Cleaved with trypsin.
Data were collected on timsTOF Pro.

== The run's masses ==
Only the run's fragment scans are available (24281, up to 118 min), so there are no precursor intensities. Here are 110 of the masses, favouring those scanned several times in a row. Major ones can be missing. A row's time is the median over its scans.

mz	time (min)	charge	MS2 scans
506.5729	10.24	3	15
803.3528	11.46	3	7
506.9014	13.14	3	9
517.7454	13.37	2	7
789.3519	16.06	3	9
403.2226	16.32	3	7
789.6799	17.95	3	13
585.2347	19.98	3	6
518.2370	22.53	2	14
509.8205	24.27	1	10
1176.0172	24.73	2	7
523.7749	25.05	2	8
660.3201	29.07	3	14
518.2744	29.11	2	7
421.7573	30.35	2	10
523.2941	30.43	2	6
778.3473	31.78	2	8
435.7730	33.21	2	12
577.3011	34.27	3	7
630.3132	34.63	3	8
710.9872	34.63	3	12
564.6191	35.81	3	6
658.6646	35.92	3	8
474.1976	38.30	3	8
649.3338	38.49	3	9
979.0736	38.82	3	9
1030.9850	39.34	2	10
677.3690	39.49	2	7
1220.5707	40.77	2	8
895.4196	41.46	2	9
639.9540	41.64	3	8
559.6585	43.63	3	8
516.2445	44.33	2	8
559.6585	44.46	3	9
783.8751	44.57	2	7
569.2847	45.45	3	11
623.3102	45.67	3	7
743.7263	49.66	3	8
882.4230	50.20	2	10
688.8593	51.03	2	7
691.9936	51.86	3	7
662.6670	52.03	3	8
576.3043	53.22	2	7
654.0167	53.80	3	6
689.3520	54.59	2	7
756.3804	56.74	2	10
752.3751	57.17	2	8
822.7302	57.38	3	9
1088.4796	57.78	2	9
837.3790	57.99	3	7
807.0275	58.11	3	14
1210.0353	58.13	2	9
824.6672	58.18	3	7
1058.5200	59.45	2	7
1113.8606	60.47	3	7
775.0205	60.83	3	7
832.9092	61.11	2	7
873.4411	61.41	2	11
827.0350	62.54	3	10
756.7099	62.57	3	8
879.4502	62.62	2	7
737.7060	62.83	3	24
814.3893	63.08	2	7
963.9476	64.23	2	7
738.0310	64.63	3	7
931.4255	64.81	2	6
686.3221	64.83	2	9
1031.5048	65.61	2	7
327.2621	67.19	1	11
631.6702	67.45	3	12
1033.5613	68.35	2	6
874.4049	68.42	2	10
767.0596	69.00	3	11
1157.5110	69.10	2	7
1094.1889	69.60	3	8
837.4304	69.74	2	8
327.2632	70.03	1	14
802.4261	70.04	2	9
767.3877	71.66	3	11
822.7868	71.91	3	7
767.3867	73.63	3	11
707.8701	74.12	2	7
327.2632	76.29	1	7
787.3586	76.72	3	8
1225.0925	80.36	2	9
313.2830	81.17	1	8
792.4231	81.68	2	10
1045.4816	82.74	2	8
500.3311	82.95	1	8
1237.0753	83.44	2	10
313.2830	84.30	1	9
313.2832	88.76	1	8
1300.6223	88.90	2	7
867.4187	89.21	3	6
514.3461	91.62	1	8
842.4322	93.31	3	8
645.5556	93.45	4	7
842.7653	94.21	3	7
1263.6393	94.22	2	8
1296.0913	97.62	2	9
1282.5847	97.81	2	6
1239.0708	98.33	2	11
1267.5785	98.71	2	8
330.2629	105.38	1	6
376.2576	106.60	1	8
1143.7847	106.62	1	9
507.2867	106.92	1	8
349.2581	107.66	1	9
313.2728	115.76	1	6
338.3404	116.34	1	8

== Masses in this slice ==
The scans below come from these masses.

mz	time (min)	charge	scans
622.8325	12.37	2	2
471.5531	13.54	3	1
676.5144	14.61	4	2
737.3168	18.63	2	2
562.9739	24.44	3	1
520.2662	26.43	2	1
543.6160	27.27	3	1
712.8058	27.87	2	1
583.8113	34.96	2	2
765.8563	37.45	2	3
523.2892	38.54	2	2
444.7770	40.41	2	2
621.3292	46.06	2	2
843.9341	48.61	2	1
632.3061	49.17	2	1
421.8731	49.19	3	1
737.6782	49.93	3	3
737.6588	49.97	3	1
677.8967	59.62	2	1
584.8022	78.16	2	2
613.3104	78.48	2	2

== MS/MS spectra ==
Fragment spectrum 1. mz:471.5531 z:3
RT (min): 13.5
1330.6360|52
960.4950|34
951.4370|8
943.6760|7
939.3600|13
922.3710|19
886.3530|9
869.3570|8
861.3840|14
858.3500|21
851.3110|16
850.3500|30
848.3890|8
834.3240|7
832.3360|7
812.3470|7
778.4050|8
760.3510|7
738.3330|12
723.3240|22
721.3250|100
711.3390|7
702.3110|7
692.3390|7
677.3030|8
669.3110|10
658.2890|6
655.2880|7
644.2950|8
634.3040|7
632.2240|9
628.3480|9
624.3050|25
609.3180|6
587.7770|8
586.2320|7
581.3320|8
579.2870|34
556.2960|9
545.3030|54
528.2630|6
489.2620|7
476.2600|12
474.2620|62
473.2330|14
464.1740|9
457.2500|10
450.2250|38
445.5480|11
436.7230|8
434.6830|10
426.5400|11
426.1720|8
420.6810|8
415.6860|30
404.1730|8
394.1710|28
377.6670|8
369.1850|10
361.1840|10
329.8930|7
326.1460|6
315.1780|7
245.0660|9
First choice: GTREYNM[+15.9949]ALGER [90%]
Peak assignments:
1330.6360|52 "?"
960.4950|34 "?"
951.4370|8 "y8-H2O"
943.6760|7 "?"
939.3600|13 "?"
922.3710|19 "b8-NH3"
886.3530|9 "?"
869.3570|8 "?"
861.3840|14 "?"
858.3500|21 "?"
851.3110|16 "?"
850.3500|30 "b7-H2O"
848.3890|8 "?"
834.3240|7 "?"
832.3360|7 "?"
812.3470|7 "?"
778.4050|8 "?"
760.3510|7 "?"
738.3330|12 "?"
723.3240|22 "?"
721.3250|100 "b6"
711.3390|7 "?"
702.3110|7 "?"
692.3390|7 "y6"
677.3030|8 "?"
669.3110|10 "y11-H2O++"
658.2890|6 "?"
655.2880|7 "?"
644.2950|8 "?"
634.3040|7 "?"
632.2240|9 "?"
628.3480|9 "?"
624.3050|25 "?"
609.3180|6 "?"
587.7770|8 "?"
586.2320|7 "?"
581.3320|8 "?"
579.2870|34 "?"
556.2960|9 "?"
545.3030|54 "y5"
528.2630|6 "?"
489.2620|7 "?"
476.2600|12 "?"
474.2620|62 "y4"
473.2330|14 "?"
464.1740|9 "?"
457.2500|10 "?"
450.2250|38 "p-CH4SO+++"
445.5480|11 "?"
436.7230|8 "?"
434.6830|10 "b7++"
426.5400|11 "?"
426.1720|8 "b7-NH3++"
420.6810|8 "?"
415.6860|30 "?"
404.1730|8 "?"
394.1710|28 "?"
377.6670|8 "?"
369.1850|10 "?"
361.1840|10 "y3"
329.8930|7 "?"
326.1460|6 "?"
315.1780|7 "b3"
245.0660|9 "?"

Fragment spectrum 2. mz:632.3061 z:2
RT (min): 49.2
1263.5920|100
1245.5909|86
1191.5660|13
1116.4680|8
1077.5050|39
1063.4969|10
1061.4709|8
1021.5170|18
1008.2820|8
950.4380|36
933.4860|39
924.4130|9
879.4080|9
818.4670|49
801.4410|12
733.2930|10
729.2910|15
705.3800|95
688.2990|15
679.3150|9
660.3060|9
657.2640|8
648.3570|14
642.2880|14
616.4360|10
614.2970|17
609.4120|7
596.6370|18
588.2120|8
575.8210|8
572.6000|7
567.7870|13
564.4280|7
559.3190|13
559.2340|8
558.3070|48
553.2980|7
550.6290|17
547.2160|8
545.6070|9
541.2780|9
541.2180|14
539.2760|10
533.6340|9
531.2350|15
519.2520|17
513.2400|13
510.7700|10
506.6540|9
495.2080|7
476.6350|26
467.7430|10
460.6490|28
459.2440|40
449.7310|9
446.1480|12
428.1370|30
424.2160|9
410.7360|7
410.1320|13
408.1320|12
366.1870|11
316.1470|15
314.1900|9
First choice: EGGSDLFVHFR [99%]
Peak assignments:
1263.5920|100 "?"
1245.5909|86 "?"
1191.5660|13 "?"
1116.4680|8 "?"
1077.5050|39 "?"
1063.4969|10 "?"
1061.4709|8 "?"
1021.5170|18 "?"
1008.2820|8 "?"
950.4380|36 "?"
933.4860|39 "y7"
924.4130|9 "b9-H2O"
879.4080|9 "?"
818.4670|49 "y6"
801.4410|12 "y6-NH3"
733.2930|10 "?"
729.2910|15 "?"
705.3800|95 "y5"
688.2990|15 "b7-H2O"
679.3150|9 "?"
660.3060|9 "?"
657.2640|8 "?"
648.3570|14 "?"
642.2880|14 "?"
616.4360|10 "?"
614.2970|17 "?"
609.4120|7 "?"
596.6370|18 "?"
588.2120|8 "?"
575.8210|8 "?"
572.6000|7 "?"
567.7870|13 "y10++"
564.4280|7 "?"
559.3190|13 "?"
559.2340|8 "b6"
558.3070|48 "y4"
553.2980|7 "?"
550.6290|17 "?"
547.2160|8 "?"
545.6070|9 "?"
541.2780|9 "y4-NH3"
541.2180|14 "b6-H2O"
539.2760|10 "y9++"
533.6340|9 "?"
531.2350|15 "a6"
519.2520|17 "?"
513.2400|13 "?"
510.7700|10 "y8++"
506.6540|9 "?"
495.2080|7 "?"
476.6350|26 "?"
467.7430|10 "?"
460.6490|28 "?"
459.2440|40 "y3"
449.7310|9 "?"
446.1480|12 "b5"
428.1370|30 "b5-H2O"
424.2160|9 "?"
410.7360|7 "?"
410.1320|13 "?"
408.1320|12 "?"
366.1870|11 "?"
316.1470|15 "internal SDL"
314.1900|9 "?"

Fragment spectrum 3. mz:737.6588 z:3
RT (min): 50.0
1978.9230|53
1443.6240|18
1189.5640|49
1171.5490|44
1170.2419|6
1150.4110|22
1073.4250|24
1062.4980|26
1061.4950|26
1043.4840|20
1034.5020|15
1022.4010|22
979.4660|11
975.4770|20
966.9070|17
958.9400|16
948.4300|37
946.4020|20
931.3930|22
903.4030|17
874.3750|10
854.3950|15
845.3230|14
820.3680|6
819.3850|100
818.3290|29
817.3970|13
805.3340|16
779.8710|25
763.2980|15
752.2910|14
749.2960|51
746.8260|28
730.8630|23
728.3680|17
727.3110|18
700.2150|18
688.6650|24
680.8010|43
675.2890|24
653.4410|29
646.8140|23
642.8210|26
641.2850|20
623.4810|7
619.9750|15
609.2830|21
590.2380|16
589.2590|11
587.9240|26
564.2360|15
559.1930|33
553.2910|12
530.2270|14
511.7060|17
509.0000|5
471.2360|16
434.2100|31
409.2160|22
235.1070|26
First choice: M[+15.9949]IEAGAC[+57.0215]C[+57.0215]IQIENQVSDEK [90%]
Peak assignments:
1978.9230|53 "?"
1443.6240|18 "?"
1189.5640|49 "y10"
1171.5490|44 "y10-H2O"
1170.2419|6 "?"
1150.4110|22 "?"
1073.4250|24 "?"
1062.4980|26 "y9 isotope"
1061.4950|26 "y9"
1043.4840|20 "y9-H2O"
1034.5020|15 "?"
1022.4010|22 "b9"
979.4660|11 "?"
975.4770|20 "?"
966.9070|17 "y17-H2O++"
958.9400|16 "?"
948.4300|37 "y8"
946.4020|20 "?"
931.3930|22 "y8-NH3"
903.4030|17 "?"
874.3750|10 "?"
854.3950|15 "?"
845.3230|14 "b8-CH4SO"
820.3680|6 "?"
819.3850|100 "y7"
818.3290|29 "?"
817.3970|13 "?"
805.3340|16 "?"
779.8710|25 "?"
763.2980|15 "?"
752.2910|14 "?"
749.2960|51 "b7"
746.8260|28 "?"
730.8630|23 "?"
728.3680|17 "?"
727.3110|18 "?"
700.2150|18 "?"
688.6650|24 "?"
680.8010|43 "?"
675.2890|24 "?"
653.4410|29 "?"
646.8140|23 "?"
642.8210|26 "y11-H2O++"
641.2850|20 "?"
623.4810|7 "?"
619.9750|15 "?"
609.2830|21 "?"
590.2380|16 "?"
589.2590|11 "b6"
587.9240|26 "?"
564.2360|15 "?"
559.1930|33 "?"
553.2910|12 "?"
530.2270|14 "?"
511.7060|17 "?"
509.0000|5 "?"
471.2360|16 "?"
434.2100|31 "?"
409.2160|22 "?"
235.1070|26 "?"

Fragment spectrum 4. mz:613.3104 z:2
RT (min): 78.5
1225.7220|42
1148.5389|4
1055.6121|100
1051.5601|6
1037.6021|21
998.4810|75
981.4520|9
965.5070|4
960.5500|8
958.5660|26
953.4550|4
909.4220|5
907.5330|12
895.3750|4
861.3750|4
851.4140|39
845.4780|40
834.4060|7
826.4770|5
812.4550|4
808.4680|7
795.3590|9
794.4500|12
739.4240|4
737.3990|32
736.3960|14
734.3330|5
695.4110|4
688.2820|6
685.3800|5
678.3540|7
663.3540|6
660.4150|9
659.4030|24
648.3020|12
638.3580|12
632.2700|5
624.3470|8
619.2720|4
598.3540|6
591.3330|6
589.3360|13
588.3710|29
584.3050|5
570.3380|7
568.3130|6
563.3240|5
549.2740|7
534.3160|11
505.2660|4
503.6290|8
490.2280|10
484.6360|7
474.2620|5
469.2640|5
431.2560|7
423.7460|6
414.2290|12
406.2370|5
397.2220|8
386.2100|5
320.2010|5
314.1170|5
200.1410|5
First choice: [+57.0215]-GLFDFASNLGK [70%]
Peak assignments:
1225.7220|42 "?"
1148.5389|4 "?"
1055.6121|100 "?"
1051.5601|6 "?"
1037.6021|21 "?"
998.4810|75 "y9"
981.4520|9 "y9-NH3"
965.5070|4 "?"
960.5500|8 "?"
958.5660|26 "?"
953.4550|4 "?"
909.4220|5 "b8"
907.5330|12 "?"
895.3750|4 "?"
861.3750|4 "?"
851.4140|39 "y8"
845.4780|40 "?"
834.4060|7 "y8-NH3"
826.4770|5 "?"
812.4550|4 "?"
808.4680|7 "?"
795.3590|9 "b7"
794.4500|12 "?"
739.4240|4 "?"
737.3990|32 "?"
736.3960|14 "y7"
734.3330|5 "?"
695.4110|4 "?"
688.2820|6 "?"
685.3800|5 "?"
678.3540|7 "?"
663.3540|6 "?"
660.4150|9 "?"
659.4030|24 "?"
648.3020|12 "?"
638.3580|12 "?"
632.2700|5 "?"
624.3470|8 "?"
619.2720|4 "b5-H2O"
598.3540|6 "?"
591.3330|6 "?"
589.3360|13 "y6"
588.3710|29 "?"
584.3050|5 "?"
570.3380|7 "?"
568.3130|6 "?"
563.3240|5 "?"
549.2740|7 "?"
534.3160|11 "?"
505.2660|4 "?"
503.6290|8 "?"
490.2280|10 "b4"
484.6360|7 "?"
474.2620|5 "?"
469.2640|5 "?"
431.2560|7 "y4"
423.7460|6 "?"
414.2290|12 "y4-NH3"
406.2370|5 "?"
397.2220|8 "?"
386.2100|5 "?"
320.2010|5 "?"
314.1170|5 "?"
200.1410|5 "a2"

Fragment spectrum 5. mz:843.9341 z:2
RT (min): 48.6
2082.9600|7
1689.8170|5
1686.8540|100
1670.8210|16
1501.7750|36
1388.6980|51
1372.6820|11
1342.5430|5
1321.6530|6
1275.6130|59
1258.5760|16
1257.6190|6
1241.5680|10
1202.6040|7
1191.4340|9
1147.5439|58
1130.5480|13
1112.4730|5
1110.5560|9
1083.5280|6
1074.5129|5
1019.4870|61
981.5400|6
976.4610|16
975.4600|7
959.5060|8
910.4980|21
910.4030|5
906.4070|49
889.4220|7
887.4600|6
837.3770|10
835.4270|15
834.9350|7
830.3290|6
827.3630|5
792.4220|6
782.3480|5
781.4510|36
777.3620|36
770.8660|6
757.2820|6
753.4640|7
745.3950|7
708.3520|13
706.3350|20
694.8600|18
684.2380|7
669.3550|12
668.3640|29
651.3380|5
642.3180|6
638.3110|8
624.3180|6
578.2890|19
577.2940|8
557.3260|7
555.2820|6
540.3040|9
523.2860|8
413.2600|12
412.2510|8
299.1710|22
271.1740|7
First choice: NAIIQQIEAEQTNSK [99%]
Peak assignments:
2082.9600|7 "?"
1689.8170|5 "?"
1686.8540|100 "p"
1670.8210|16 "?"
1501.7750|36 "y13"
1388.6980|51 "y12"
1372.6820|11 "?"
1342.5430|5 "?"
1321.6530|6 "b12-H2O"
1275.6130|59 "y11"
1258.5760|16 "y11-NH3"
1257.6190|6 "y11-H2O"
1241.5680|10 "?"
1202.6040|7 "?"
1191.4340|9 "?"
1147.5439|58 "y10"
1130.5480|13 "y10-NH3"
1112.4730|5 "?"
1110.5560|9 "b10"
1083.5280|6 "?"
1074.5129|5 "?"
1019.4870|61 "y9"
981.5400|6 "b9"
976.4610|16 "?"
975.4600|7 "?"
959.5060|8 "?"
910.4980|21 "b8"
910.4030|5 "?"
906.4070|49 "y8"
889.4220|7 "?"
887.4600|6 "?"
837.3770|10 "?"
835.4270|15 "p-NH3++"
834.9350|7 "p-H2O++"
830.3290|6 "?"
827.3630|5 "?"
792.4220|6 "?"
782.3480|5 "?"
781.4510|36 "b7"
777.3620|36 "y7"
770.8660|6 "?"
757.2820|6 "?"
753.4640|7 "?"
745.3950|7 "?"
708.3520|13 "?"
706.3350|20 "y6"
694.8600|18 "y12++"
684.2380|7 "?"
669.3550|12 "?"
668.3640|29 "b6"
651.3380|5 "b6-NH3"
642.3180|6 "?"
638.3110|8 "y11++"
624.3180|6 "?"
578.2890|19 "?"
577.2940|8 "y5"
557.3260|7 "?"
555.2820|6 "?"
540.3040|9 "b5"
523.2860|8 "b5-NH3"
413.2600|12 "?"
412.2510|8 "b4"
299.1710|22 "b3"
271.1740|7 "a3"

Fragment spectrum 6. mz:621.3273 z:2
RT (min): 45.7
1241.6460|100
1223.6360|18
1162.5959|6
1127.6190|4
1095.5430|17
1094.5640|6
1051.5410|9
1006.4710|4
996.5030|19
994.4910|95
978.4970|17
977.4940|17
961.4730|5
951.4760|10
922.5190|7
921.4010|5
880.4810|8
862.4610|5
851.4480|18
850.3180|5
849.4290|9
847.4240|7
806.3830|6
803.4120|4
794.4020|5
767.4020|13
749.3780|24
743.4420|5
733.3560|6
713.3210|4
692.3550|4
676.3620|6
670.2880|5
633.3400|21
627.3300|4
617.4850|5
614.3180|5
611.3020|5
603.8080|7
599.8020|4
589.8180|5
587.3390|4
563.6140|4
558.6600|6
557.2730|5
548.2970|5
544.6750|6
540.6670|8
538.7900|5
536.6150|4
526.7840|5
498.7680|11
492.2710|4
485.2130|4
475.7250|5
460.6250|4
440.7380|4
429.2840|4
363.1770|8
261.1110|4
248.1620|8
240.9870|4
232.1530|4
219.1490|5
First choice: FVDLRFTDTK [85%]
Peak assignments:
1241.6460|100 "p"
1223.6360|18 "?"
1162.5959|6 "?"
1127.6190|4 "?"
1095.5430|17 "b9"
1094.5640|6 "y9"
1051.5410|9 "?"
1006.4710|4 "?"
996.5030|19 "?"
994.4910|95 "b8"
978.4970|17 "y8-NH3"
977.4940|17 "y8-H2O"
961.4730|5 "?"
951.4760|10 "?"
922.5190|7 "?"
921.4010|5 "?"
880.4810|8 "y7"
862.4610|5 "b7-NH3"
851.4480|18 "?"
850.3180|5 "?"
849.4290|9 "?"
847.4240|7 "?"
806.3830|6 "?"
803.4120|4 "?"
794.4020|5 "?"
767.4020|13 "y6"
749.3780|24 "?"
743.4420|5 "?"
733.3560|6 "?"
713.3210|4 "?"
692.3550|4 "?"
676.3620|6 "?"
670.2880|5 "?"
633.3400|21 "?"
627.3300|4 "?"
617.4850|5 "?"
614.3180|5 "b5-NH3"
611.3020|5 "y5"
603.8080|7 "?"
599.8020|4 "?"
589.8180|5 "?"
587.3390|4 "?"
563.6140|4 "?"
558.6600|6 "?"
557.2730|5 "?"
548.2970|5 "?"
544.6750|6 "?"
540.6670|8 "?"
538.7900|5 "y9-H2O++"
536.6150|4 "?"
526.7840|5 "?"
498.7680|11 "?"
492.2710|4 "?"
485.2130|4 "?"
475.7250|5 "?"
460.6250|4 "?"
440.7380|4 "?"
429.2840|4 "?"
363.1770|8 "?"
261.1110|4 "?"
248.1620|8 "y2"
240.9870|4 "?"
232.1530|4 "?"
219.1490|5 "a2"

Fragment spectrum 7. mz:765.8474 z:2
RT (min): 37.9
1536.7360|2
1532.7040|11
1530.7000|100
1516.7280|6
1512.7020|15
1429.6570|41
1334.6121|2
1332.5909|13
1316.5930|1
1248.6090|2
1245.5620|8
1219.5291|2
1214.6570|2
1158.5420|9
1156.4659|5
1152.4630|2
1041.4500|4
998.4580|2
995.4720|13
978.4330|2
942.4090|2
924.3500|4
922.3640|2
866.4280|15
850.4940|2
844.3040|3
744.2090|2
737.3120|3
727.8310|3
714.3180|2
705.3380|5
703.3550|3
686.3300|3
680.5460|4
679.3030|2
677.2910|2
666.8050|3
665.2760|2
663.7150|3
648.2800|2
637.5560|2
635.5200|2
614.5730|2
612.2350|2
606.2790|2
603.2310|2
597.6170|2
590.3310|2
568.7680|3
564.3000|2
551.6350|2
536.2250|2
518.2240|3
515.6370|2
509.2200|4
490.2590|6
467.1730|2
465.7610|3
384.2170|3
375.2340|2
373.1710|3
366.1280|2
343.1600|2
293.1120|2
First choice: TPSSYEYNVDVTR [99%]
Peak assignments:
1536.7360|2 "?"
1532.7040|11 "?"
1530.7000|100 "p"
1516.7280|6 "?"
1512.7020|15 "?"
1429.6570|41 "y12"
1334.6121|2 "?"
1332.5909|13 "y11"
1316.5930|1 "?"
1248.6090|2 "?"
1245.5620|8 "y10"
1219.5291|2 "?"
1214.6570|2 "?"
1158.5420|9 "y9"
1156.4659|5 "b10"
1152.4630|2 "?"
1041.4500|4 "b9"
998.4580|2 "?"
995.4720|13 "y8"
978.4330|2 "?"
942.4090|2 "?"
924.3500|4 "?"
922.3640|2 "?"
866.4280|15 "y7"
850.4940|2 "?"
844.3040|3 "?"
744.2090|2 "?"
737.3120|3 "?"
727.8310|3 "?"
714.3180|2 "?"
705.3380|5 "?"
703.3550|3 "?"
686.3300|3 "?"
680.5460|4 "?"
679.3030|2 "?"
677.2910|2 "?"
666.8050|3 "y11++"
665.2760|2 "b6"
663.7150|3 "?"
648.2800|2 "?"
637.5560|2 "?"
635.5200|2 "?"
614.5730|2 "?"
612.2350|2 "?"
606.2790|2 "?"
603.2310|2 "?"
597.6170|2 "?"
590.3310|2 "?"
568.7680|3 "?"
564.3000|2 "?"
551.6350|2 "?"
536.2250|2 "b5"
518.2240|3 "b5-H2O"
515.6370|2 "?"
509.2200|4 "?"
490.2590|6 "y4"
467.1730|2 "internal SSYE"
465.7610|3 "?"
384.2170|3 "?"
375.2340|2 "y3"
373.1710|3 "b4"
366.1280|2 "?"
343.1600|2 "?"
293.1120|2 "?"

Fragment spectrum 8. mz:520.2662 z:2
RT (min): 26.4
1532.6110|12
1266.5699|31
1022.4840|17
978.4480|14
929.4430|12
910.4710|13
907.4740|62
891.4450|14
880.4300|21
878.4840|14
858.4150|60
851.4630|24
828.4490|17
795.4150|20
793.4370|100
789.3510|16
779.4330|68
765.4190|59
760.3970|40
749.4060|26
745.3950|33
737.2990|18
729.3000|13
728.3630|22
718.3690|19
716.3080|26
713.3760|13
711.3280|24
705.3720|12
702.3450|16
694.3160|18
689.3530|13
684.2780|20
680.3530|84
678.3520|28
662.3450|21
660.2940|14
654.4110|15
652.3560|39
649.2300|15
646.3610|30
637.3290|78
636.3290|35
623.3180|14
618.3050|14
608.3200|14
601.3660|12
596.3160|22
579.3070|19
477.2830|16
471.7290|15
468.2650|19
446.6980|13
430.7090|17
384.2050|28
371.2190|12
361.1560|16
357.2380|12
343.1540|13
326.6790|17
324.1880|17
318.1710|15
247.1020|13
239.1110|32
First choice: FFRQTLNN [95%]
Peak assignments:
1532.6110|12 "?"
1266.5699|31 "?"
1022.4840|17 "?"
978.4480|14 "?"
929.4430|12 "?"
910.4710|13 "?"
907.4740|62 "b7"
891.4450|14 "?"
880.4300|21 "?"
878.4840|14 "?"
858.4150|60 "?"
851.4630|24 "?"
828.4490|17 "?"
795.4150|20 "?"
793.4370|100 "b6"
789.3510|16 "?"
779.4330|68 "?"
765.4190|59 "?"
760.3970|40 "?"
749.4060|26 "?"
745.3950|33 "y6"
737.2990|18 "?"
729.3000|13 "?"
728.3630|22 "y6-NH3"
718.3690|19 "?"
716.3080|26 "?"
713.3760|13 "?"
711.3280|24 "?"
705.3720|12 "?"
702.3450|16 "?"
694.3160|18 "?"
689.3530|13 "?"
684.2780|20 "?"
680.3530|84 "b5"
678.3520|28 "?"
662.3450|21 "b5-H2O"
660.2940|14 "?"
654.4110|15 "?"
652.3560|39 "a5"
649.2300|15 "?"
646.3610|30 "?"
637.3290|78 "?"
636.3290|35 "?"
623.3180|14 "?"
618.3050|14 "?"
608.3200|14 "?"
601.3660|12 "?"
596.3160|22 "?"
579.3070|19 "b4"
477.2830|16 "?"
471.7290|15 "?"
468.2650|19 "?"
446.6980|13 "?"
430.7090|17 "?"
384.2050|28 "?"
371.2190|12 "?"
361.1560|16 "?"
357.2380|12 "?"
343.1540|13 "?"
326.6790|17 "?"
324.1880|17 "?"
318.1710|15 "?"
247.1020|13 "y2"
239.1110|32 "?"

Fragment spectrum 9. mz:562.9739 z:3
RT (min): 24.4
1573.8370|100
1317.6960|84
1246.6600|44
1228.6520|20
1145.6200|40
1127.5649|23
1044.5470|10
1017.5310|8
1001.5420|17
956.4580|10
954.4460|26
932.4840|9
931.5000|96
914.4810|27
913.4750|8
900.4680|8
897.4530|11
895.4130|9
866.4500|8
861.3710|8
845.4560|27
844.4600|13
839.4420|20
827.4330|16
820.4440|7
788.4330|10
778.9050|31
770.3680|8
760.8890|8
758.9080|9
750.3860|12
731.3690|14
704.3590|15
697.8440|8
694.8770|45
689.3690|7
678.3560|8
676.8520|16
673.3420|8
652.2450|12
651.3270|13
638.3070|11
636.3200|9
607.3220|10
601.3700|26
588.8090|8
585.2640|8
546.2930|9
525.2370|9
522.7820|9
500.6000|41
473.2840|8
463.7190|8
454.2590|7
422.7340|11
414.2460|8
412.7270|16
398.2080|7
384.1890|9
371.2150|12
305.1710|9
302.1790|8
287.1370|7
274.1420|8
First choice: LGQAATTLSGGEAQRVK [99%]
Peak assignments:
1573.8370|100 "y16"
1317.6960|84 "y13"
1246.6600|44 "y12"
1228.6520|20 "y12-H2O"
1145.6200|40 "y11"
1127.5649|23 "?"
1044.5470|10 "?"
1017.5310|8 "?"
1001.5420|17 "?"
956.4580|10 "?"
954.4460|26 "?"
932.4840|9 "?"
931.5000|96 "y9"
914.4810|27 "y9-NH3"
913.4750|8 "y9-H2O"
900.4680|8 "b10"
897.4530|11 "?"
895.4130|9 "?"
866.4500|8 "?"
861.3710|8 "?"
845.4560|27 "?"
844.4600|13 "y8"
839.4420|20 "?"
827.4330|16 "y8-NH3"
820.4440|7 "?"
788.4330|10 "?"
778.9050|31 "y16-NH3++"
770.3680|8 "?"
760.8890|8 "?"
758.9080|9 "y15++"
750.3860|12 "y15-NH3++"
731.3690|14 "?"
704.3590|15 "?"
697.8440|8 "?"
694.8770|45 "y14++"
689.3690|7 "?"
678.3560|8 "?"
676.8520|16 "?"
673.3420|8 "?"
652.2450|12 "?"
651.3270|13 "?"
638.3070|11 "?"
636.3200|9 "?"
607.3220|10 "?"
601.3700|26 "y5"
588.8090|8 "?"
585.2640|8 "?"
546.2930|9 "?"
525.2370|9 "?"
522.7820|9 "?"
500.6000|41 "?"
473.2840|8 "?"
463.7190|8 "?"
454.2590|7 "?"
422.7340|11 "y8++"
414.2460|8 "?"
412.7270|16 "?"
398.2080|7 "?"
384.1890|9 "?"
371.2150|12 "?"
305.1710|9 "?"
302.1790|8 "?"
287.1370|7 "?"
274.1420|8 "?"

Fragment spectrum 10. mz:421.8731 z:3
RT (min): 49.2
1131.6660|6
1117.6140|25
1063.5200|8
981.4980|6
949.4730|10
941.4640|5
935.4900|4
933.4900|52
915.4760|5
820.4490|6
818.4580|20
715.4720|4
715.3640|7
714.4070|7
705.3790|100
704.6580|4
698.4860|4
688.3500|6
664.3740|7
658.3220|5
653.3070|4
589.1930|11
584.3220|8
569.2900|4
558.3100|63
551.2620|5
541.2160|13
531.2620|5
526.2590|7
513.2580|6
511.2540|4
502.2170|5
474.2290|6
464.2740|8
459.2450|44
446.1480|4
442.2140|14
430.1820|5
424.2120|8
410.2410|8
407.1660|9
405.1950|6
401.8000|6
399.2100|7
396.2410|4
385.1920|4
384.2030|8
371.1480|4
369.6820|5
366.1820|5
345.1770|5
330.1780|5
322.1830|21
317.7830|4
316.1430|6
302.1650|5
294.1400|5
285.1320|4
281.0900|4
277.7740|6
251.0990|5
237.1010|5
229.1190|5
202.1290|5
The same neutral mass as scan 2, at another charge and at about the same time. Recurring here: that scan's b5, y3, y4, y5, y6 and y7.
First choice: EGGSDLFVHFR [99%]
Peak assignments:
1131.6660|6 "?"
1117.6140|25 "?"
1063.5200|8 "?"
981.4980|6 "?"
949.4730|10 "?"
941.4640|5 "?"
935.4900|4 "?"
933.4900|52 "y7"
915.4760|5 "y7-H2O"
820.4490|6 "?"
818.4580|20 "y6"
715.4720|4 "?"
715.3640|7 "?"
714.4070|7 "?"
705.3790|100 "y5"
704.6580|4 "?"
698.4860|4 "?"
688.3500|6 "y5-NH3"
664.3740|7 "?"
658.3220|5 "?"
653.3070|4 "?"
589.1930|11 "?"
584.3220|8 "?"
569.2900|4 "?"
558.3100|63 "y4"
551.2620|5 "?"
541.2160|13 "b6-H2O"
531.2620|5 "?"
526.2590|7 "?"
513.2580|6 "?"
511.2540|4 "?"
502.2170|5 "?"
474.2290|6 "?"
464.2740|8 "?"
459.2450|44 "y3"
446.1480|4 "b5"
442.2140|14 "y3-NH3"
430.1820|5 "?"
424.2120|8 "?"
410.2410|8 "?"
407.1660|9 "?"
405.1950|6 "?"
401.8000|6 "?"
399.2100|7 "?"
396.2410|4 "?"
385.1920|4 "?"
384.2030|8 "internal FVH"
371.1480|4 "?"
369.6820|5 "?"
366.1820|5 "?"
345.1770|5 "?"
330.1780|5 "?"
322.1830|21 "y2"
317.7830|4 "?"
316.1430|6 "?"
302.1650|5 "?"
294.1400|5 "?"
285.1320|4 "internal HF"
281.0900|4 "?"
277.7740|6 "?"
251.0990|5 "?"
237.1010|5 "?"
229.1190|5 "?"
202.1290|5 "?"

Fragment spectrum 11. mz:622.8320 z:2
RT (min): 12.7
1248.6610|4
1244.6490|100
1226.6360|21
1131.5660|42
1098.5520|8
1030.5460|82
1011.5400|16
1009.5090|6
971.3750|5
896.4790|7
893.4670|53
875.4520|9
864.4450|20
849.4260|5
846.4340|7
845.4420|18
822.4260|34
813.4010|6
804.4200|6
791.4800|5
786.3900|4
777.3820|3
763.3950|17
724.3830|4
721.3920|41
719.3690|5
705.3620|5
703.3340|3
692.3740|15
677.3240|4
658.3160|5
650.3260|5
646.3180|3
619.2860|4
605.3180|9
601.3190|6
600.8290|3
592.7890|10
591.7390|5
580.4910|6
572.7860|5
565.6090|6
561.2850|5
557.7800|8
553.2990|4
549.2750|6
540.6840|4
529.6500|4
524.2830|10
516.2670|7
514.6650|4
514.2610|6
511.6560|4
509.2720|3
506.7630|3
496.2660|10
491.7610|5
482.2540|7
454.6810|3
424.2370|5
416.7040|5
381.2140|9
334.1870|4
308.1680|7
First choice: ITHATPAATYAK [50%] or LTHATPAATYAK [50%]
Peak assignments for the leading candidate:
1248.6610|4 "?"
1244.6490|100 "p"
1226.6360|21 "?"
1131.5660|42 "y11"
1098.5520|8 "b11"
1030.5460|82 "y10"
1011.5400|16 "?"
1009.5090|6 "b10-H2O"
971.3750|5 "?"
896.4790|7 "?"
893.4670|53 "y9"
875.4520|9 "y9-H2O"
864.4450|20 "b9"
849.4260|5 "?"
846.4340|7 "b9-H2O"
845.4420|18 "?"
822.4260|34 "y8"
813.4010|6 "?"
804.4200|6 "y8-H2O"
791.4800|5 "?"
786.3900|4 "?"
777.3820|3 "?"
763.3950|17 "b8"
724.3830|4 "?"
721.3920|41 "y7"
719.3690|5 "?"
705.3620|5 "?"
703.3340|3 "?"
692.3740|15 "b7"
677.3240|4 "?"
658.3160|5 "?"
650.3260|5 "?"
646.3180|3 "?"
619.2860|4 "?"
605.3180|9 "?"
601.3190|6 "?"
600.8290|3 "?"
592.7890|10 "?"
591.7390|5 "?"
580.4910|6 "?"
572.7860|5 "?"
565.6090|6 "?"
561.2850|5 "?"
557.7800|8 "y11-NH3++"
553.2990|4 "y5"
549.2750|6 "?"
540.6840|4 "?"
529.6500|4 "?"
524.2830|10 "b5"
516.2670|7 "?"
514.6650|4 "?"
514.2610|6 "b10++"
511.6560|4 "?"
509.2720|3 "?"
506.7630|3 "y10-H2O++"
496.2660|10 "?"
491.7610|5 "?"
482.2540|7 "y4"
454.6810|3 "?"
424.2370|5 "?"
416.7040|5 "?"
381.2140|9 "y3"
334.1870|4 "b3-H2O"
308.1680|7 "?"

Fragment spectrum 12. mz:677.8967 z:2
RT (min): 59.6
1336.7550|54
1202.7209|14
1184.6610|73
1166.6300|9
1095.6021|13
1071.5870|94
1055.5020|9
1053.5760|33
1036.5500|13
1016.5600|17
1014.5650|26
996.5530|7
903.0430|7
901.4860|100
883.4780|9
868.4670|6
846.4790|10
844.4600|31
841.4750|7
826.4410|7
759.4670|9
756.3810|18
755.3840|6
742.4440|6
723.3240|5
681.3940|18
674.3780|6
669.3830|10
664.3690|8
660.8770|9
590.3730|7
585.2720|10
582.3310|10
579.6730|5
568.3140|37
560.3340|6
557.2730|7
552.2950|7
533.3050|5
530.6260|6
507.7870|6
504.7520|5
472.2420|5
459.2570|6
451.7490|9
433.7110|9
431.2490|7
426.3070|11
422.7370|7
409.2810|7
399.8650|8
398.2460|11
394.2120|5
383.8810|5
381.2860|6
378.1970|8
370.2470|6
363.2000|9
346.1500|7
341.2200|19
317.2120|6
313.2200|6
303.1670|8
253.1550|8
First choice: GLIGLGYLHNGLK [99%]
Peak assignments:
1336.7550|54 "?"
1202.7209|14 "?"
1184.6610|73 "y11"
1166.6300|9 "?"
1095.6021|13 "b11"
1071.5870|94 "y10"
1055.5020|9 "?"
1053.5760|33 "?"
1036.5500|13 "?"
1016.5600|17 "?"
1014.5650|26 "y9"
996.5530|7 "?"
903.0430|7 "?"
901.4860|100 "y8"
883.4780|9 "?"
868.4670|6 "?"
846.4790|10 "?"
844.4600|31 "y7"
841.4750|7 "?"
826.4410|7 "?"
759.4670|9 "?"
756.3810|18 "?"
755.3840|6 "?"
742.4440|6 "?"
723.3240|5 "?"
681.3940|18 "y6"
674.3780|6 "b7"
669.3830|10 "p-NH3++"
664.3690|8 "y6-NH3"
660.8770|9 "?"
590.3730|7 "?"
585.2720|10 "?"
582.3310|10 "?"
579.6730|5 "?"
568.3140|37 "y5"
560.3340|6 "?"
557.2730|7 "?"
552.2950|7 "?"
533.3050|5 "?"
530.6260|6 "?"
507.7870|6 "y9++"
504.7520|5 "?"
472.2420|5 "?"
459.2570|6 "?"
451.7490|9 "?"
433.7110|9 "?"
431.2490|7 "?"
426.3070|11 "?"
422.7370|7 "y7++"
409.2810|7 "?"
399.8650|8 "?"
398.2460|11 "?"
394.2120|5 "?"
383.8810|5 "?"
381.2860|6 "?"
378.1970|8 "?"
370.2470|6 "?"
363.2000|9 "?"
346.1500|7 "?"
341.2200|19 "b4"
317.2120|6 "y3"
313.2200|6 "a4"
303.1670|8 "?"
253.1550|8 "?"

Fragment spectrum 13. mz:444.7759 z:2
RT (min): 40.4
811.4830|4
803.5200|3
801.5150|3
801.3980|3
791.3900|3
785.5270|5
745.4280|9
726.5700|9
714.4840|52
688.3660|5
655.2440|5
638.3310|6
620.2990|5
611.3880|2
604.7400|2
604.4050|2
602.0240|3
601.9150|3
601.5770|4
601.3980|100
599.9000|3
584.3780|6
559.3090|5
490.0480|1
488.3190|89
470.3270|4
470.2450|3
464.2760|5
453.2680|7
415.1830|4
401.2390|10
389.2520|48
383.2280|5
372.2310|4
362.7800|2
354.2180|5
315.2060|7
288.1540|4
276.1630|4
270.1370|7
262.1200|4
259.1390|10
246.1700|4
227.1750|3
First choice: SSILVITR [99%]
Peak assignments:
811.4830|4 "?"
803.5200|3 "?"
801.5150|3 "y7"
801.3980|3 "?"
791.3900|3 "?"
785.5270|5 "?"
745.4280|9 "?"
726.5700|9 "?"
714.4840|52 "y6"
688.3660|5 "?"
655.2440|5 "?"
638.3310|6 "?"
620.2990|5 "?"
611.3880|2 "?"
604.7400|2 "?"
604.4050|2 "?"
602.0240|3 "?"
601.9150|3 "?"
601.5770|4 "?"
601.3980|100 "y5"
599.9000|3 "?"
584.3780|6 "y5-NH3"
559.3090|5 "?"
490.0480|1 "?"
488.3190|89 "y4"
470.3270|4 "?"
470.2450|3 "?"
464.2760|5 "?"
453.2680|7 "?"
415.1830|4 "?"
401.2390|10 "b4"
389.2520|48 "y3"
383.2280|5 "b4-H2O"
372.2310|4 "y3-NH3"
362.7800|2 "?"
354.2180|5 "?"
315.2060|7 "?"
288.1540|4 "b3"
276.1630|4 "y2"
270.1370|7 "?"
262.1200|4 "?"
259.1390|10 "y2-NH3"
246.1700|4 "?"
227.1750|3 "internal IL"

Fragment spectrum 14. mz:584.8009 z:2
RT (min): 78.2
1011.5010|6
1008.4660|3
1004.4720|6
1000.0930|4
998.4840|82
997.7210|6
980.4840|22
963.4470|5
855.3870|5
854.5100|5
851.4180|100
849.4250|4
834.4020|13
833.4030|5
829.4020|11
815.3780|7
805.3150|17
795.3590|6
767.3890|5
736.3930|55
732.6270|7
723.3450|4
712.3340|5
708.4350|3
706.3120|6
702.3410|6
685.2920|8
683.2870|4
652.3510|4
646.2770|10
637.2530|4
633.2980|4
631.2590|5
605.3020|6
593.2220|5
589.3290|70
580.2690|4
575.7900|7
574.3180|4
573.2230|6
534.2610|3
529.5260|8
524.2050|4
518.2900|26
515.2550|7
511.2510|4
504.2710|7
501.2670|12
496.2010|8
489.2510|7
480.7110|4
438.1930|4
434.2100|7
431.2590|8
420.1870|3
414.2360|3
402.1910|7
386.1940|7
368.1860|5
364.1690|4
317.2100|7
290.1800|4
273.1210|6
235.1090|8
First choice: GLFDFASNLGK [99%]
Peak assignments:
1011.5010|6 "?"
1008.4660|3 "?"
1004.4720|6 "b10-H2O"
1000.0930|4 "?"
998.4840|82 "y9"
997.7210|6 "?"
980.4840|22 "y9-H2O"
963.4470|5 "?"
855.3870|5 "?"
854.5100|5 "?"
851.4180|100 "y8"
849.4250|4 "?"
834.4020|13 "y8-NH3"
833.4030|5 "y8-H2O"
829.4020|11 "?"
815.3780|7 "?"
805.3150|17 "?"
795.3590|6 "?"
767.3890|5 "?"
736.3930|55 "y7"
732.6270|7 "?"
723.3450|4 "?"
712.3340|5 "?"
708.4350|3 "?"
706.3120|6 "?"
702.3410|6 "?"
685.2920|8 "?"
683.2870|4 "?"
652.3510|4 "?"
646.2770|10 "?"
637.2530|4 "?"
633.2980|4 "b6-H2O"
631.2590|5 "?"
605.3020|6 "?"
593.2220|5 "?"
589.3290|70 "y6"
580.2690|4 "b5"
575.7900|7 "p-H2O++"
574.3180|4 "?"
573.2230|6 "?"
534.2610|3 "?"
529.5260|8 "?"
524.2050|4 "?"
518.2900|26 "y5"
515.2550|7 "?"
511.2510|4 "?"
504.2710|7 "?"
501.2670|12 "y5-NH3"
496.2010|8 "?"
489.2510|7 "?"
480.7110|4 "?"
438.1930|4 "?"
434.2100|7 "?"
431.2590|8 "y4"
420.1870|3 "internal FASN"
414.2360|3 "y4-NH3"
402.1910|7 "?"
386.1940|7 "?"
368.1860|5 "?"
364.1690|4 "?"
317.2100|7 "y3"
290.1800|4 "a3"
273.1210|6 "?"
235.1090|8 "?"

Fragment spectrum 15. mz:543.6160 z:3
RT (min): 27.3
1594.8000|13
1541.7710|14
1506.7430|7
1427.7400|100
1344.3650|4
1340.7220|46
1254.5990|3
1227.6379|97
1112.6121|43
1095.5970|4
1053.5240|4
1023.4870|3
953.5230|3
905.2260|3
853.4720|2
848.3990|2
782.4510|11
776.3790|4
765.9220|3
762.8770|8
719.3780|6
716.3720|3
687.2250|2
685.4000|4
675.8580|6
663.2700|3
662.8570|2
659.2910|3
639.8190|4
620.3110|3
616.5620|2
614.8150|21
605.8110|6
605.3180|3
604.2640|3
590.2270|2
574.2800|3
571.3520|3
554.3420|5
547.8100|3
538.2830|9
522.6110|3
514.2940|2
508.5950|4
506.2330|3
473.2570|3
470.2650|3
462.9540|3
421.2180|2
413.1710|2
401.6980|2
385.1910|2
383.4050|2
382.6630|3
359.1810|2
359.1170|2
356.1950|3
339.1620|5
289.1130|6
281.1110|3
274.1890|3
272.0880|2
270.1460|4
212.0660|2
First choice: SNSIDSSRPNPSLVR [99%]
Peak assignments:
1594.8000|13 "?"
1541.7710|14 "?"
1506.7430|7 "?"
1427.7400|100 "y13"
1344.3650|4 "?"
1340.7220|46 "y12"
1254.5990|3 "?"
1227.6379|97 "y11"
1112.6121|43 "y10"
1095.5970|4 "y10-NH3"
1053.5240|4 "?"
1023.4870|3 "?"
953.5230|3 "?"
905.2260|3 "?"
853.4720|2 "?"
848.3990|2 "?"
782.4510|11 "y7"
776.3790|4 "?"
765.9220|3 "?"
762.8770|8 "y14-NH3++"
719.3780|6 "?"
716.3720|3 "?"
687.2250|2 "?"
685.4000|4 "y6"
675.8580|6 "?"
663.2700|3 "?"
662.8570|2 "?"
659.2910|3 "?"
639.8190|4 "?"
620.3110|3 "?"
616.5620|2 "?"
614.8150|21 "?"
605.8110|6 "y11-NH3++"
605.3180|3 "y11-H2O++"
604.2640|3 "b6"
590.2270|2 "?"
574.2800|3 "?"
571.3520|3 "y5"
554.3420|5 "?"
547.8100|3 "y10-H2O++"
538.2830|9 "?"
522.6110|3 "?"
514.2940|2 "?"
508.5950|4 "?"
506.2330|3 "?"
473.2570|3 "?"
470.2650|3 "?"
462.9540|3 "?"
421.2180|2 "?"
413.1710|2 "?"
401.6980|2 "?"
385.1910|2 "?"
383.4050|2 "?"
382.6630|3 "?"
359.1810|2 "?"
359.1170|2 "?"
356.1950|3 "?"
339.1620|5 "?"
289.1130|6 "b3"
281.1110|3 "?"
274.1890|3 "y2"
272.0880|2 "b3-NH3"
270.1460|4 "?"
212.0660|2 "?"

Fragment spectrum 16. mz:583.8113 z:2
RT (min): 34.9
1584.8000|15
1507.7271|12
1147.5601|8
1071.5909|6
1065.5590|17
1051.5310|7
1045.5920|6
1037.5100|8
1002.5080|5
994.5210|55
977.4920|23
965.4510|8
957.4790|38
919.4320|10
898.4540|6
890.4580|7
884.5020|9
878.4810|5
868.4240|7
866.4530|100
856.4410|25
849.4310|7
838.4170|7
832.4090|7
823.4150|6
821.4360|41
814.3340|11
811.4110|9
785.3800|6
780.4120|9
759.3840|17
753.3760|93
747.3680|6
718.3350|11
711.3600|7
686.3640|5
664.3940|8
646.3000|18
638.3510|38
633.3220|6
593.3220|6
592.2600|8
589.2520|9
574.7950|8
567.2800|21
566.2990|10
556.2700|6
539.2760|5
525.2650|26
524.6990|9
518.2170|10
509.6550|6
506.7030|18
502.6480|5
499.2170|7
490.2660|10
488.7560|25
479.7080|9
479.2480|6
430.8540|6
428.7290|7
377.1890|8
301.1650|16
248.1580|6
First choice: TAQIDLNYTK [90%]
Peak assignments:
1584.8000|15 "?"
1507.7271|12 "?"
1147.5601|8 "?"
1071.5909|6 "?"
1065.5590|17 "y9"
1051.5310|7 "?"
1045.5920|6 "?"
1037.5100|8 "?"
1002.5080|5 "b9-H2O"
994.5210|55 "y8"
977.4920|23 "y8-NH3"
965.4510|8 "?"
957.4790|38 "?"
919.4320|10 "?"
898.4540|6 "?"
890.4580|7 "?"
884.5020|9 "?"
878.4810|5 "?"
868.4240|7 "?"
866.4530|100 "y7"
856.4410|25 "?"
849.4310|7 "y7-NH3"
838.4170|7 "?"
832.4090|7 "?"
823.4150|6 "?"
821.4360|41 "?"
814.3340|11 "?"
811.4110|9 "?"
785.3800|6 "?"
780.4120|9 "?"
759.3840|17 "?"
753.3760|93 "y6"
747.3680|6 "?"
718.3350|11 "?"
711.3600|7 "?"
686.3640|5 "?"
664.3940|8 "?"
646.3000|18 "?"
638.3510|38 "y5"
633.3220|6 "?"
593.3220|6 "?"
592.2600|8 "?"
589.2520|9 "?"
574.7950|8 "p-H2O++"
567.2800|21 "?"
566.2990|10 "?"
556.2700|6 "?"
539.2760|5 "?"
525.2650|26 "y4"
524.6990|9 "?"
518.2170|10 "?"
509.6550|6 "?"
506.7030|18 "?"
502.6480|5 "?"
499.2170|7 "?"
490.2660|10 "?"
488.7560|25 "y8-H2O++"
479.7080|9 "?"
479.2480|6 "?"
430.8540|6 "?"
428.7290|7 "?"
377.1890|8 "y6++"
301.1650|16 "?"
248.1580|6 "y2"

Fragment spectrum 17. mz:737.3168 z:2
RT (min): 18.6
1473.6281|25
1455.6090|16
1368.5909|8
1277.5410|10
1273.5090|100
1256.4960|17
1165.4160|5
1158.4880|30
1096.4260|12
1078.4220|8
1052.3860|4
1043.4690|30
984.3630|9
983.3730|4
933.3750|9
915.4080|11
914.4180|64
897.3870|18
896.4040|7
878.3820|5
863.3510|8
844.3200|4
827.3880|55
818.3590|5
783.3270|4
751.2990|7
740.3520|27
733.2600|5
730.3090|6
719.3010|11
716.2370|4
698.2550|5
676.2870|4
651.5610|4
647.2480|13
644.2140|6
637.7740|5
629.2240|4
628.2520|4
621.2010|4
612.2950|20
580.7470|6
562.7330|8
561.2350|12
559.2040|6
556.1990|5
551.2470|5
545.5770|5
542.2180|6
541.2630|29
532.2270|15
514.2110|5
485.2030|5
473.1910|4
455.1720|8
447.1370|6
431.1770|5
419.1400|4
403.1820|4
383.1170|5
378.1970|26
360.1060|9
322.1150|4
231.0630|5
First choice: SIDDESSQAYSSGK [99%]
Peak assignments:
1473.6281|25 "p"
1455.6090|16 "?"
1368.5909|8 "y13-H2O"
1277.5410|10 "?"
1273.5090|100 "y12"
1256.4960|17 "y12-NH3"
1165.4160|5 "?"
1158.4880|30 "y11"
1096.4260|12 "b10"
1078.4220|8 "b10-H2O"
1052.3860|4 "?"
1043.4690|30 "y10"
984.3630|9 "?"
983.3730|4 "?"
933.3750|9 "b9"
915.4080|11 "?"
914.4180|64 "y9"
897.3870|18 "y9-NH3"
896.4040|7 "y9-H2O"
878.3820|5 "?"
863.3510|8 "?"
844.3200|4 "b8-H2O"
827.3880|55 "y8"
818.3590|5 "?"
783.3270|4 "?"
751.2990|7 "?"
740.3520|27 "y7"
733.2600|5 "?"
730.3090|6 "?"
719.3010|11 "?"
716.2370|4 "?"
698.2550|5 "?"
676.2870|4 "?"
651.5610|4 "?"
647.2480|13 "b6"
644.2140|6 "?"
637.7740|5 "?"
629.2240|4 "?"
628.2520|4 "y12-H2O++"
621.2010|4 "?"
612.2950|20 "y6"
580.7470|6 "?"
562.7330|8 "?"
561.2350|12 "?"
559.2040|6 "?"
556.1990|5 "?"
551.2470|5 "?"
545.5770|5 "?"
542.2180|6 "?"
541.2630|29 "y5"
532.2270|15 "?"
514.2110|5 "?"
485.2030|5 "?"
473.1910|4 "?"
455.1720|8 "?"
447.1370|6 "internal DDES"
431.1770|5 "b4"
419.1400|4 "internal DESS"
403.1820|4 "a4"
383.1170|5 "?"
378.1970|26 "y4"
360.1060|9 "?"
322.1150|4 "?"
231.0630|5 "?"

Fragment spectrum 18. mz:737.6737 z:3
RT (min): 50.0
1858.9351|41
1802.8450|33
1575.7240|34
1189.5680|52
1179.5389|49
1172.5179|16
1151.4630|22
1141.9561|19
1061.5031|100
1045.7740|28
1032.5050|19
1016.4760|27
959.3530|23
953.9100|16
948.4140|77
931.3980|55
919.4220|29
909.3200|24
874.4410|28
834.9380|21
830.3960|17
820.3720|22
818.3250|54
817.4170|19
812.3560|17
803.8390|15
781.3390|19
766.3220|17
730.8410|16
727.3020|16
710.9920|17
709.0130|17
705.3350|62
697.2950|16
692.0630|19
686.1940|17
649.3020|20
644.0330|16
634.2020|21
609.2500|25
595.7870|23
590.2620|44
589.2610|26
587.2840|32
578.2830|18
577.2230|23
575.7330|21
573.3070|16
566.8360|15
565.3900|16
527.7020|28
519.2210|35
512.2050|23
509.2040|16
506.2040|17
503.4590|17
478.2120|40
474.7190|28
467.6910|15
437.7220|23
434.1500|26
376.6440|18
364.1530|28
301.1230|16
The same precursor as scan 3 and at about the same time. The peaks in common include scan 3's b6, y8, y9 and y10.
First choice: M[+15.9949]IEAGAC[+57.0215]C[+57.0215]IQIENQVSDEK [90%]
Peak assignments:
1858.9351|41 "?"
1802.8450|33 "?"
1575.7240|34 "?"
1189.5680|52 "y10"
1179.5389|49 "?"
1172.5179|16 "?"
1151.4630|22 "?"
1141.9561|19 "?"
1061.5031|100 "y9"
1045.7740|28 "?"
1032.5050|19 "?"
1016.4760|27 "?"
959.3530|23 "?"
953.9100|16 "?"
948.4140|77 "y8"
931.3980|55 "y8-NH3"
919.4220|29 "?"
909.3200|24 "b8"
874.4410|28 "?"
834.9380|21 "?"
830.3960|17 "?"
820.3720|22 "?"
818.3250|54 "?"
817.4170|19 "?"
812.3560|17 "?"
803.8390|15 "?"
781.3390|19 "?"
766.3220|17 "?"
730.8410|16 "?"
727.3020|16 "?"
710.9920|17 "?"
709.0130|17 "?"
705.3350|62 "y6"
697.2950|16 "?"
692.0630|19 "?"
686.1940|17 "?"
649.3020|20 "?"
644.0330|16 "?"
634.2020|21 "?"
609.2500|25 "?"
595.7870|23 "?"
590.2620|44 "?"
589.2610|26 "b6"
587.2840|32 "?"
578.2830|18 "?"
577.2230|23 "?"
575.7330|21 "?"
573.3070|16 "?"
566.8360|15 "?"
565.3900|16 "?"
527.7020|28 "?"
519.2210|35 "?"
512.2050|23 "?"
509.2040|16 "?"
506.2040|17 "?"
503.4590|17 "?"
478.2120|40 "y4"
474.7190|28 "y8++"
467.6910|15 "?"
437.7220|23 "?"
434.1500|26 "internal C[+57.0215]C[+57.0215]I"
376.6440|18 "?"
364.1530|28 "?"
301.1230|16 "?"
Probable co-eluting peptide: AYASSGVDPAIM[+15.9949]GTGPIC[+57.0215]ATQK (3+), giving y7 817.4170, y8 874.4410, y10 1032.5050, y11 1179.5389

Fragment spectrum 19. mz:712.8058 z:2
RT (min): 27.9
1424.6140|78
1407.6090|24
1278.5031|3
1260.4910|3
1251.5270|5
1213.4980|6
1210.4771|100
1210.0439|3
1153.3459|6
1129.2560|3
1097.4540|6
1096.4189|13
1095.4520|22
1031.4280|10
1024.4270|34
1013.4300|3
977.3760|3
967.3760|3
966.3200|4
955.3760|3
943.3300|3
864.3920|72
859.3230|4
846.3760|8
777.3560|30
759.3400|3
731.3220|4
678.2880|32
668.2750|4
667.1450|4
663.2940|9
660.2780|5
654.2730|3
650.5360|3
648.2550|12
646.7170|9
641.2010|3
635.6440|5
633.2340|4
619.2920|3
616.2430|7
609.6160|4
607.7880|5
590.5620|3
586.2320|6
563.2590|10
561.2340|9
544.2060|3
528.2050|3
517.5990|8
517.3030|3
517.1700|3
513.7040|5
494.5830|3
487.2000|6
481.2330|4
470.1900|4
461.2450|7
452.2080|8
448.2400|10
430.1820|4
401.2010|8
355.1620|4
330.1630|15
First choice: TLDAC[+57.0215]SVDDEATK [99%]
Peak assignments:
1424.6140|78 "p"
1407.6090|24 "?"
1278.5031|3 "b12"
1260.4910|3 "b12-H2O"
1251.5270|5 "?"
1213.4980|6 "?"
1210.4771|100 "y11"
1210.0439|3 "?"
1153.3459|6 "?"
1129.2560|3 "?"
1097.4540|6 "?"
1096.4189|13 "?"
1095.4520|22 "y10"
1031.4280|10 "?"
1024.4270|34 "y9"
1013.4300|3 "?"
977.3760|3 "b9"
967.3760|3 "?"
966.3200|4 "?"
955.3760|3 "?"
943.3300|3 "?"
864.3920|72 "y8"
859.3230|4 "?"
846.3760|8 "y8-H2O"
777.3560|30 "y7"
759.3400|3 "y7-H2O"
731.3220|4 "?"
678.2880|32 "y6"
668.2750|4 "?"
667.1450|4 "?"
663.2940|9 "?"
660.2780|5 "y6-H2O"
654.2730|3 "?"
650.5360|3 "?"
648.2550|12 "b6"
646.7170|9 "?"
641.2010|3 "?"
635.6440|5 "?"
633.2340|4 "?"
619.2920|3 "?"
616.2430|7 "?"
609.6160|4 "?"
607.7880|5 "?"
590.5620|3 "?"
586.2320|6 "?"
563.2590|10 "y5"
561.2340|9 "b5"
544.2060|3 "?"
528.2050|3 "?"
517.5990|8 "?"
517.3030|3 "?"
517.1700|3 "?"
513.7040|5 "?"
494.5830|3 "?"
487.2000|6 "?"
481.2330|4 "?"
470.1900|4 "?"
461.2450|7 "?"
452.2080|8 "?"
448.2400|10 "y4"
430.1820|4 "?"
401.2010|8 "b4"
355.1620|4 "?"
330.1630|15 "b3"

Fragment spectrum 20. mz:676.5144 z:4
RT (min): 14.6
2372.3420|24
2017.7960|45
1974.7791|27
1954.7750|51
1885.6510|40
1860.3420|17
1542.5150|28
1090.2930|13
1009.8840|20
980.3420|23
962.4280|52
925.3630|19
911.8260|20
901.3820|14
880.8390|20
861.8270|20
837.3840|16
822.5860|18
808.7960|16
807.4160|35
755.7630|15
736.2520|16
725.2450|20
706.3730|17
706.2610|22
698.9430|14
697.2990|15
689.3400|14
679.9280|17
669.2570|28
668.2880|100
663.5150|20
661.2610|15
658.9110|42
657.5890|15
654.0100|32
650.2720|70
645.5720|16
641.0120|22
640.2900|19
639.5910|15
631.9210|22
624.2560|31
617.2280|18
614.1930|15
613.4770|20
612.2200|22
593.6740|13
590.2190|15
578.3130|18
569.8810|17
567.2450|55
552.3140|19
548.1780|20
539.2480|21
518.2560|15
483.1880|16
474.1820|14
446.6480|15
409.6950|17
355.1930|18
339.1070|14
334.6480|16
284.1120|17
First choice: unassigned

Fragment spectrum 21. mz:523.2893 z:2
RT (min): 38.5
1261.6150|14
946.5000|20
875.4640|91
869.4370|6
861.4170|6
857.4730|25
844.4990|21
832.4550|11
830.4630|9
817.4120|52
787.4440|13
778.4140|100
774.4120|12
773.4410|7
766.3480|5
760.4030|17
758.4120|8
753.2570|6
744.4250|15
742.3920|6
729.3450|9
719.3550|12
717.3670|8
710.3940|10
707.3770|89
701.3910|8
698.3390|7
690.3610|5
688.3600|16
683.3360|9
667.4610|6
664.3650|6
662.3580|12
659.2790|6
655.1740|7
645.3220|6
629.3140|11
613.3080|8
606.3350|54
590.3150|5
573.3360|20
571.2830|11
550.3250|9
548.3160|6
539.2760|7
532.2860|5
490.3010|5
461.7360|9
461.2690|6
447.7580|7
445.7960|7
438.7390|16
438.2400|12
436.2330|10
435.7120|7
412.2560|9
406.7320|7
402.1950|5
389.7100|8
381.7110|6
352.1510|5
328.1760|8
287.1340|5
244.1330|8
First choice: VAPATGLFNR [99%]
Peak assignments:
1261.6150|14 "?"
946.5000|20 "y9"
875.4640|91 "y8"
869.4370|6 "?"
861.4170|6 "?"
857.4730|25 "?"
844.4990|21 "?"
832.4550|11 "?"
830.4630|9 "?"
817.4120|52 "?"
787.4440|13 "?"
778.4140|100 "y7"
774.4120|12 "?"
773.4410|7 "?"
766.3480|5 "?"
760.4030|17 "y7-H2O"
758.4120|8 "?"
753.2570|6 "?"
744.4250|15 "?"
742.3920|6 "?"
729.3450|9 "?"
719.3550|12 "?"
717.3670|8 "?"
710.3940|10 "?"
707.3770|89 "y6"
701.3910|8 "?"
698.3390|7 "?"
690.3610|5 "?"
688.3600|16 "?"
683.3360|9 "?"
667.4610|6 "?"
664.3650|6 "?"
662.3580|12 "?"
659.2790|6 "?"
655.1740|7 "?"
645.3220|6 "?"
629.3140|11 "?"
613.3080|8 "?"
606.3350|54 "y5"
590.3150|5 "?"
573.3360|20 "?"
571.2830|11 "?"
550.3250|9 "?"
548.3160|6 "?"
539.2760|7 "?"
532.2860|5 "y4-NH3"
490.3010|5 "?"
461.7360|9 "?"
461.2690|6 "?"
447.7580|7 "?"
445.7960|7 "?"
438.7390|16 "?"
438.2400|12 "y8++"
436.2330|10 "y3"
435.7120|7 "?"
412.2560|9 "?"
406.7320|7 "?"
402.1950|5 "?"
389.7100|8 "y7++"
381.7110|6 "?"
352.1510|5 "?"
328.1760|8 "?"
287.1340|5 "?"
244.1330|8 "?"

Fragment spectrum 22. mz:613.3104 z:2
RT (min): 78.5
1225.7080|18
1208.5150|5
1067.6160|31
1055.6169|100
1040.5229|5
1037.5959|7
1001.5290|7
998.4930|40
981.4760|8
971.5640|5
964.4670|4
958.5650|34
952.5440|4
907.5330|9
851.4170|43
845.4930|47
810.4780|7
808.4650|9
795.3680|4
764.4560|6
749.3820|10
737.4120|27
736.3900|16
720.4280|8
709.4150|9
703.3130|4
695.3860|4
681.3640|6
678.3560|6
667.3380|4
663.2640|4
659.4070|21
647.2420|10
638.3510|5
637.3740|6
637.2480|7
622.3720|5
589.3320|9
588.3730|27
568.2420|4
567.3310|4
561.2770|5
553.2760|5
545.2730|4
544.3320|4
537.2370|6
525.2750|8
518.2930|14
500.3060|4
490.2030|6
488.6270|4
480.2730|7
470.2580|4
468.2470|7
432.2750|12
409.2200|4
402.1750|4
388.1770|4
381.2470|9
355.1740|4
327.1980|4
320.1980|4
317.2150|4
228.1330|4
Compared with scan 14, this peptide measures about 57.02 Da heavier. Recurring here: scan 14's y3, y5, y6, y7, y8 and y9.
First choice: [+57.0215]-GLFDFASNLGK [65%]
Peak assignments:
1225.7080|18 "?"
1208.5150|5 "?"
1067.6160|31 "?"
1055.6169|100 "?"
1040.5229|5 "?"
1037.5959|7 "?"
1001.5290|7 "?"
998.4930|40 "y9"
981.4760|8 "y9-NH3"
971.5640|5 "?"
964.4670|4 "?"
958.5650|34 "?"
952.5440|4 "?"
907.5330|9 "?"
851.4170|43 "y8"
845.4930|47 "?"
810.4780|7 "?"
808.4650|9 "?"
795.3680|4 "b7"
764.4560|6 "?"
749.3820|10 "?"
737.4120|27 "?"
736.3900|16 "y7"
720.4280|8 "?"
709.4150|9 "?"
703.3130|4 "?"
695.3860|4 "?"
681.3640|6 "?"
678.3560|6 "?"
667.3380|4 "?"
663.2640|4 "?"
659.4070|21 "?"
647.2420|10 "?"
638.3510|5 "?"
637.3740|6 "?"
637.2480|7 "?"
622.3720|5 "?"
589.3320|9 "y6"
588.3730|27 "?"
568.2420|4 "?"
567.3310|4 "?"
561.2770|5 "?"
553.2760|5 "?"
545.2730|4 "?"
544.3320|4 "?"
537.2370|6 "?"
525.2750|8 "?"
518.2930|14 "y5"
500.3060|4 "?"
490.2030|6 "?"
488.6270|4 "?"
480.2730|7 "?"
470.2580|4 "?"
468.2470|7 "?"
432.2750|12 "?"
409.2200|4 "?"
402.1750|4 "?"
388.1770|4 "?"
381.2470|9 "?"
355.1740|4 "?"
327.1980|4 "?"
320.1980|4 "?"
317.2150|4 "y3"
228.1330|4 "b2"

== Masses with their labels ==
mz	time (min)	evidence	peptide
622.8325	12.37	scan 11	ITHATPAATYAK (I or L uncertain)
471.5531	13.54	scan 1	GTREYNM[+15.9949]ALGER
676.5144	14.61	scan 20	unassigned
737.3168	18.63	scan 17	SIDDESSQAYSSGK
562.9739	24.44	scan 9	LGQAATTLSGGEAQRVK
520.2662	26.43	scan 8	FFRQTLNN
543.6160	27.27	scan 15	SNSIDSSRPNPSLVR
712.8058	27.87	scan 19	TLDAC[+57.0215]SVDDEATK
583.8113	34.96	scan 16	TAQIDLNYTK
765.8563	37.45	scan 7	TPSSYEYNVDVTR
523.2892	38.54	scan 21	VAPATGLFNR
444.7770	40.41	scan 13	SSILVITR
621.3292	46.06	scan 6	FVDLRFTDTK
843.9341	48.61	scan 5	NAIIQQIEAEQTNSK
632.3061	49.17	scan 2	EGGSDLFVHFR
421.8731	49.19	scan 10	EGGSDLFVHFR
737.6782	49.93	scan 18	M[+15.9949]IEAGAC[+57.0215]C[+57.0215]IQIENQVSDEK
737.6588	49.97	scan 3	M[+15.9949]IEAGAC[+57.0215]C[+57.0215]IQIENQVSDEK
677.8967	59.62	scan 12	GLIGLGYLHNGLK
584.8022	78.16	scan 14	GLFDFASNLGK
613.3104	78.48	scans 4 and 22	[+57.0215]-GLFDFASNLGK (uncertain)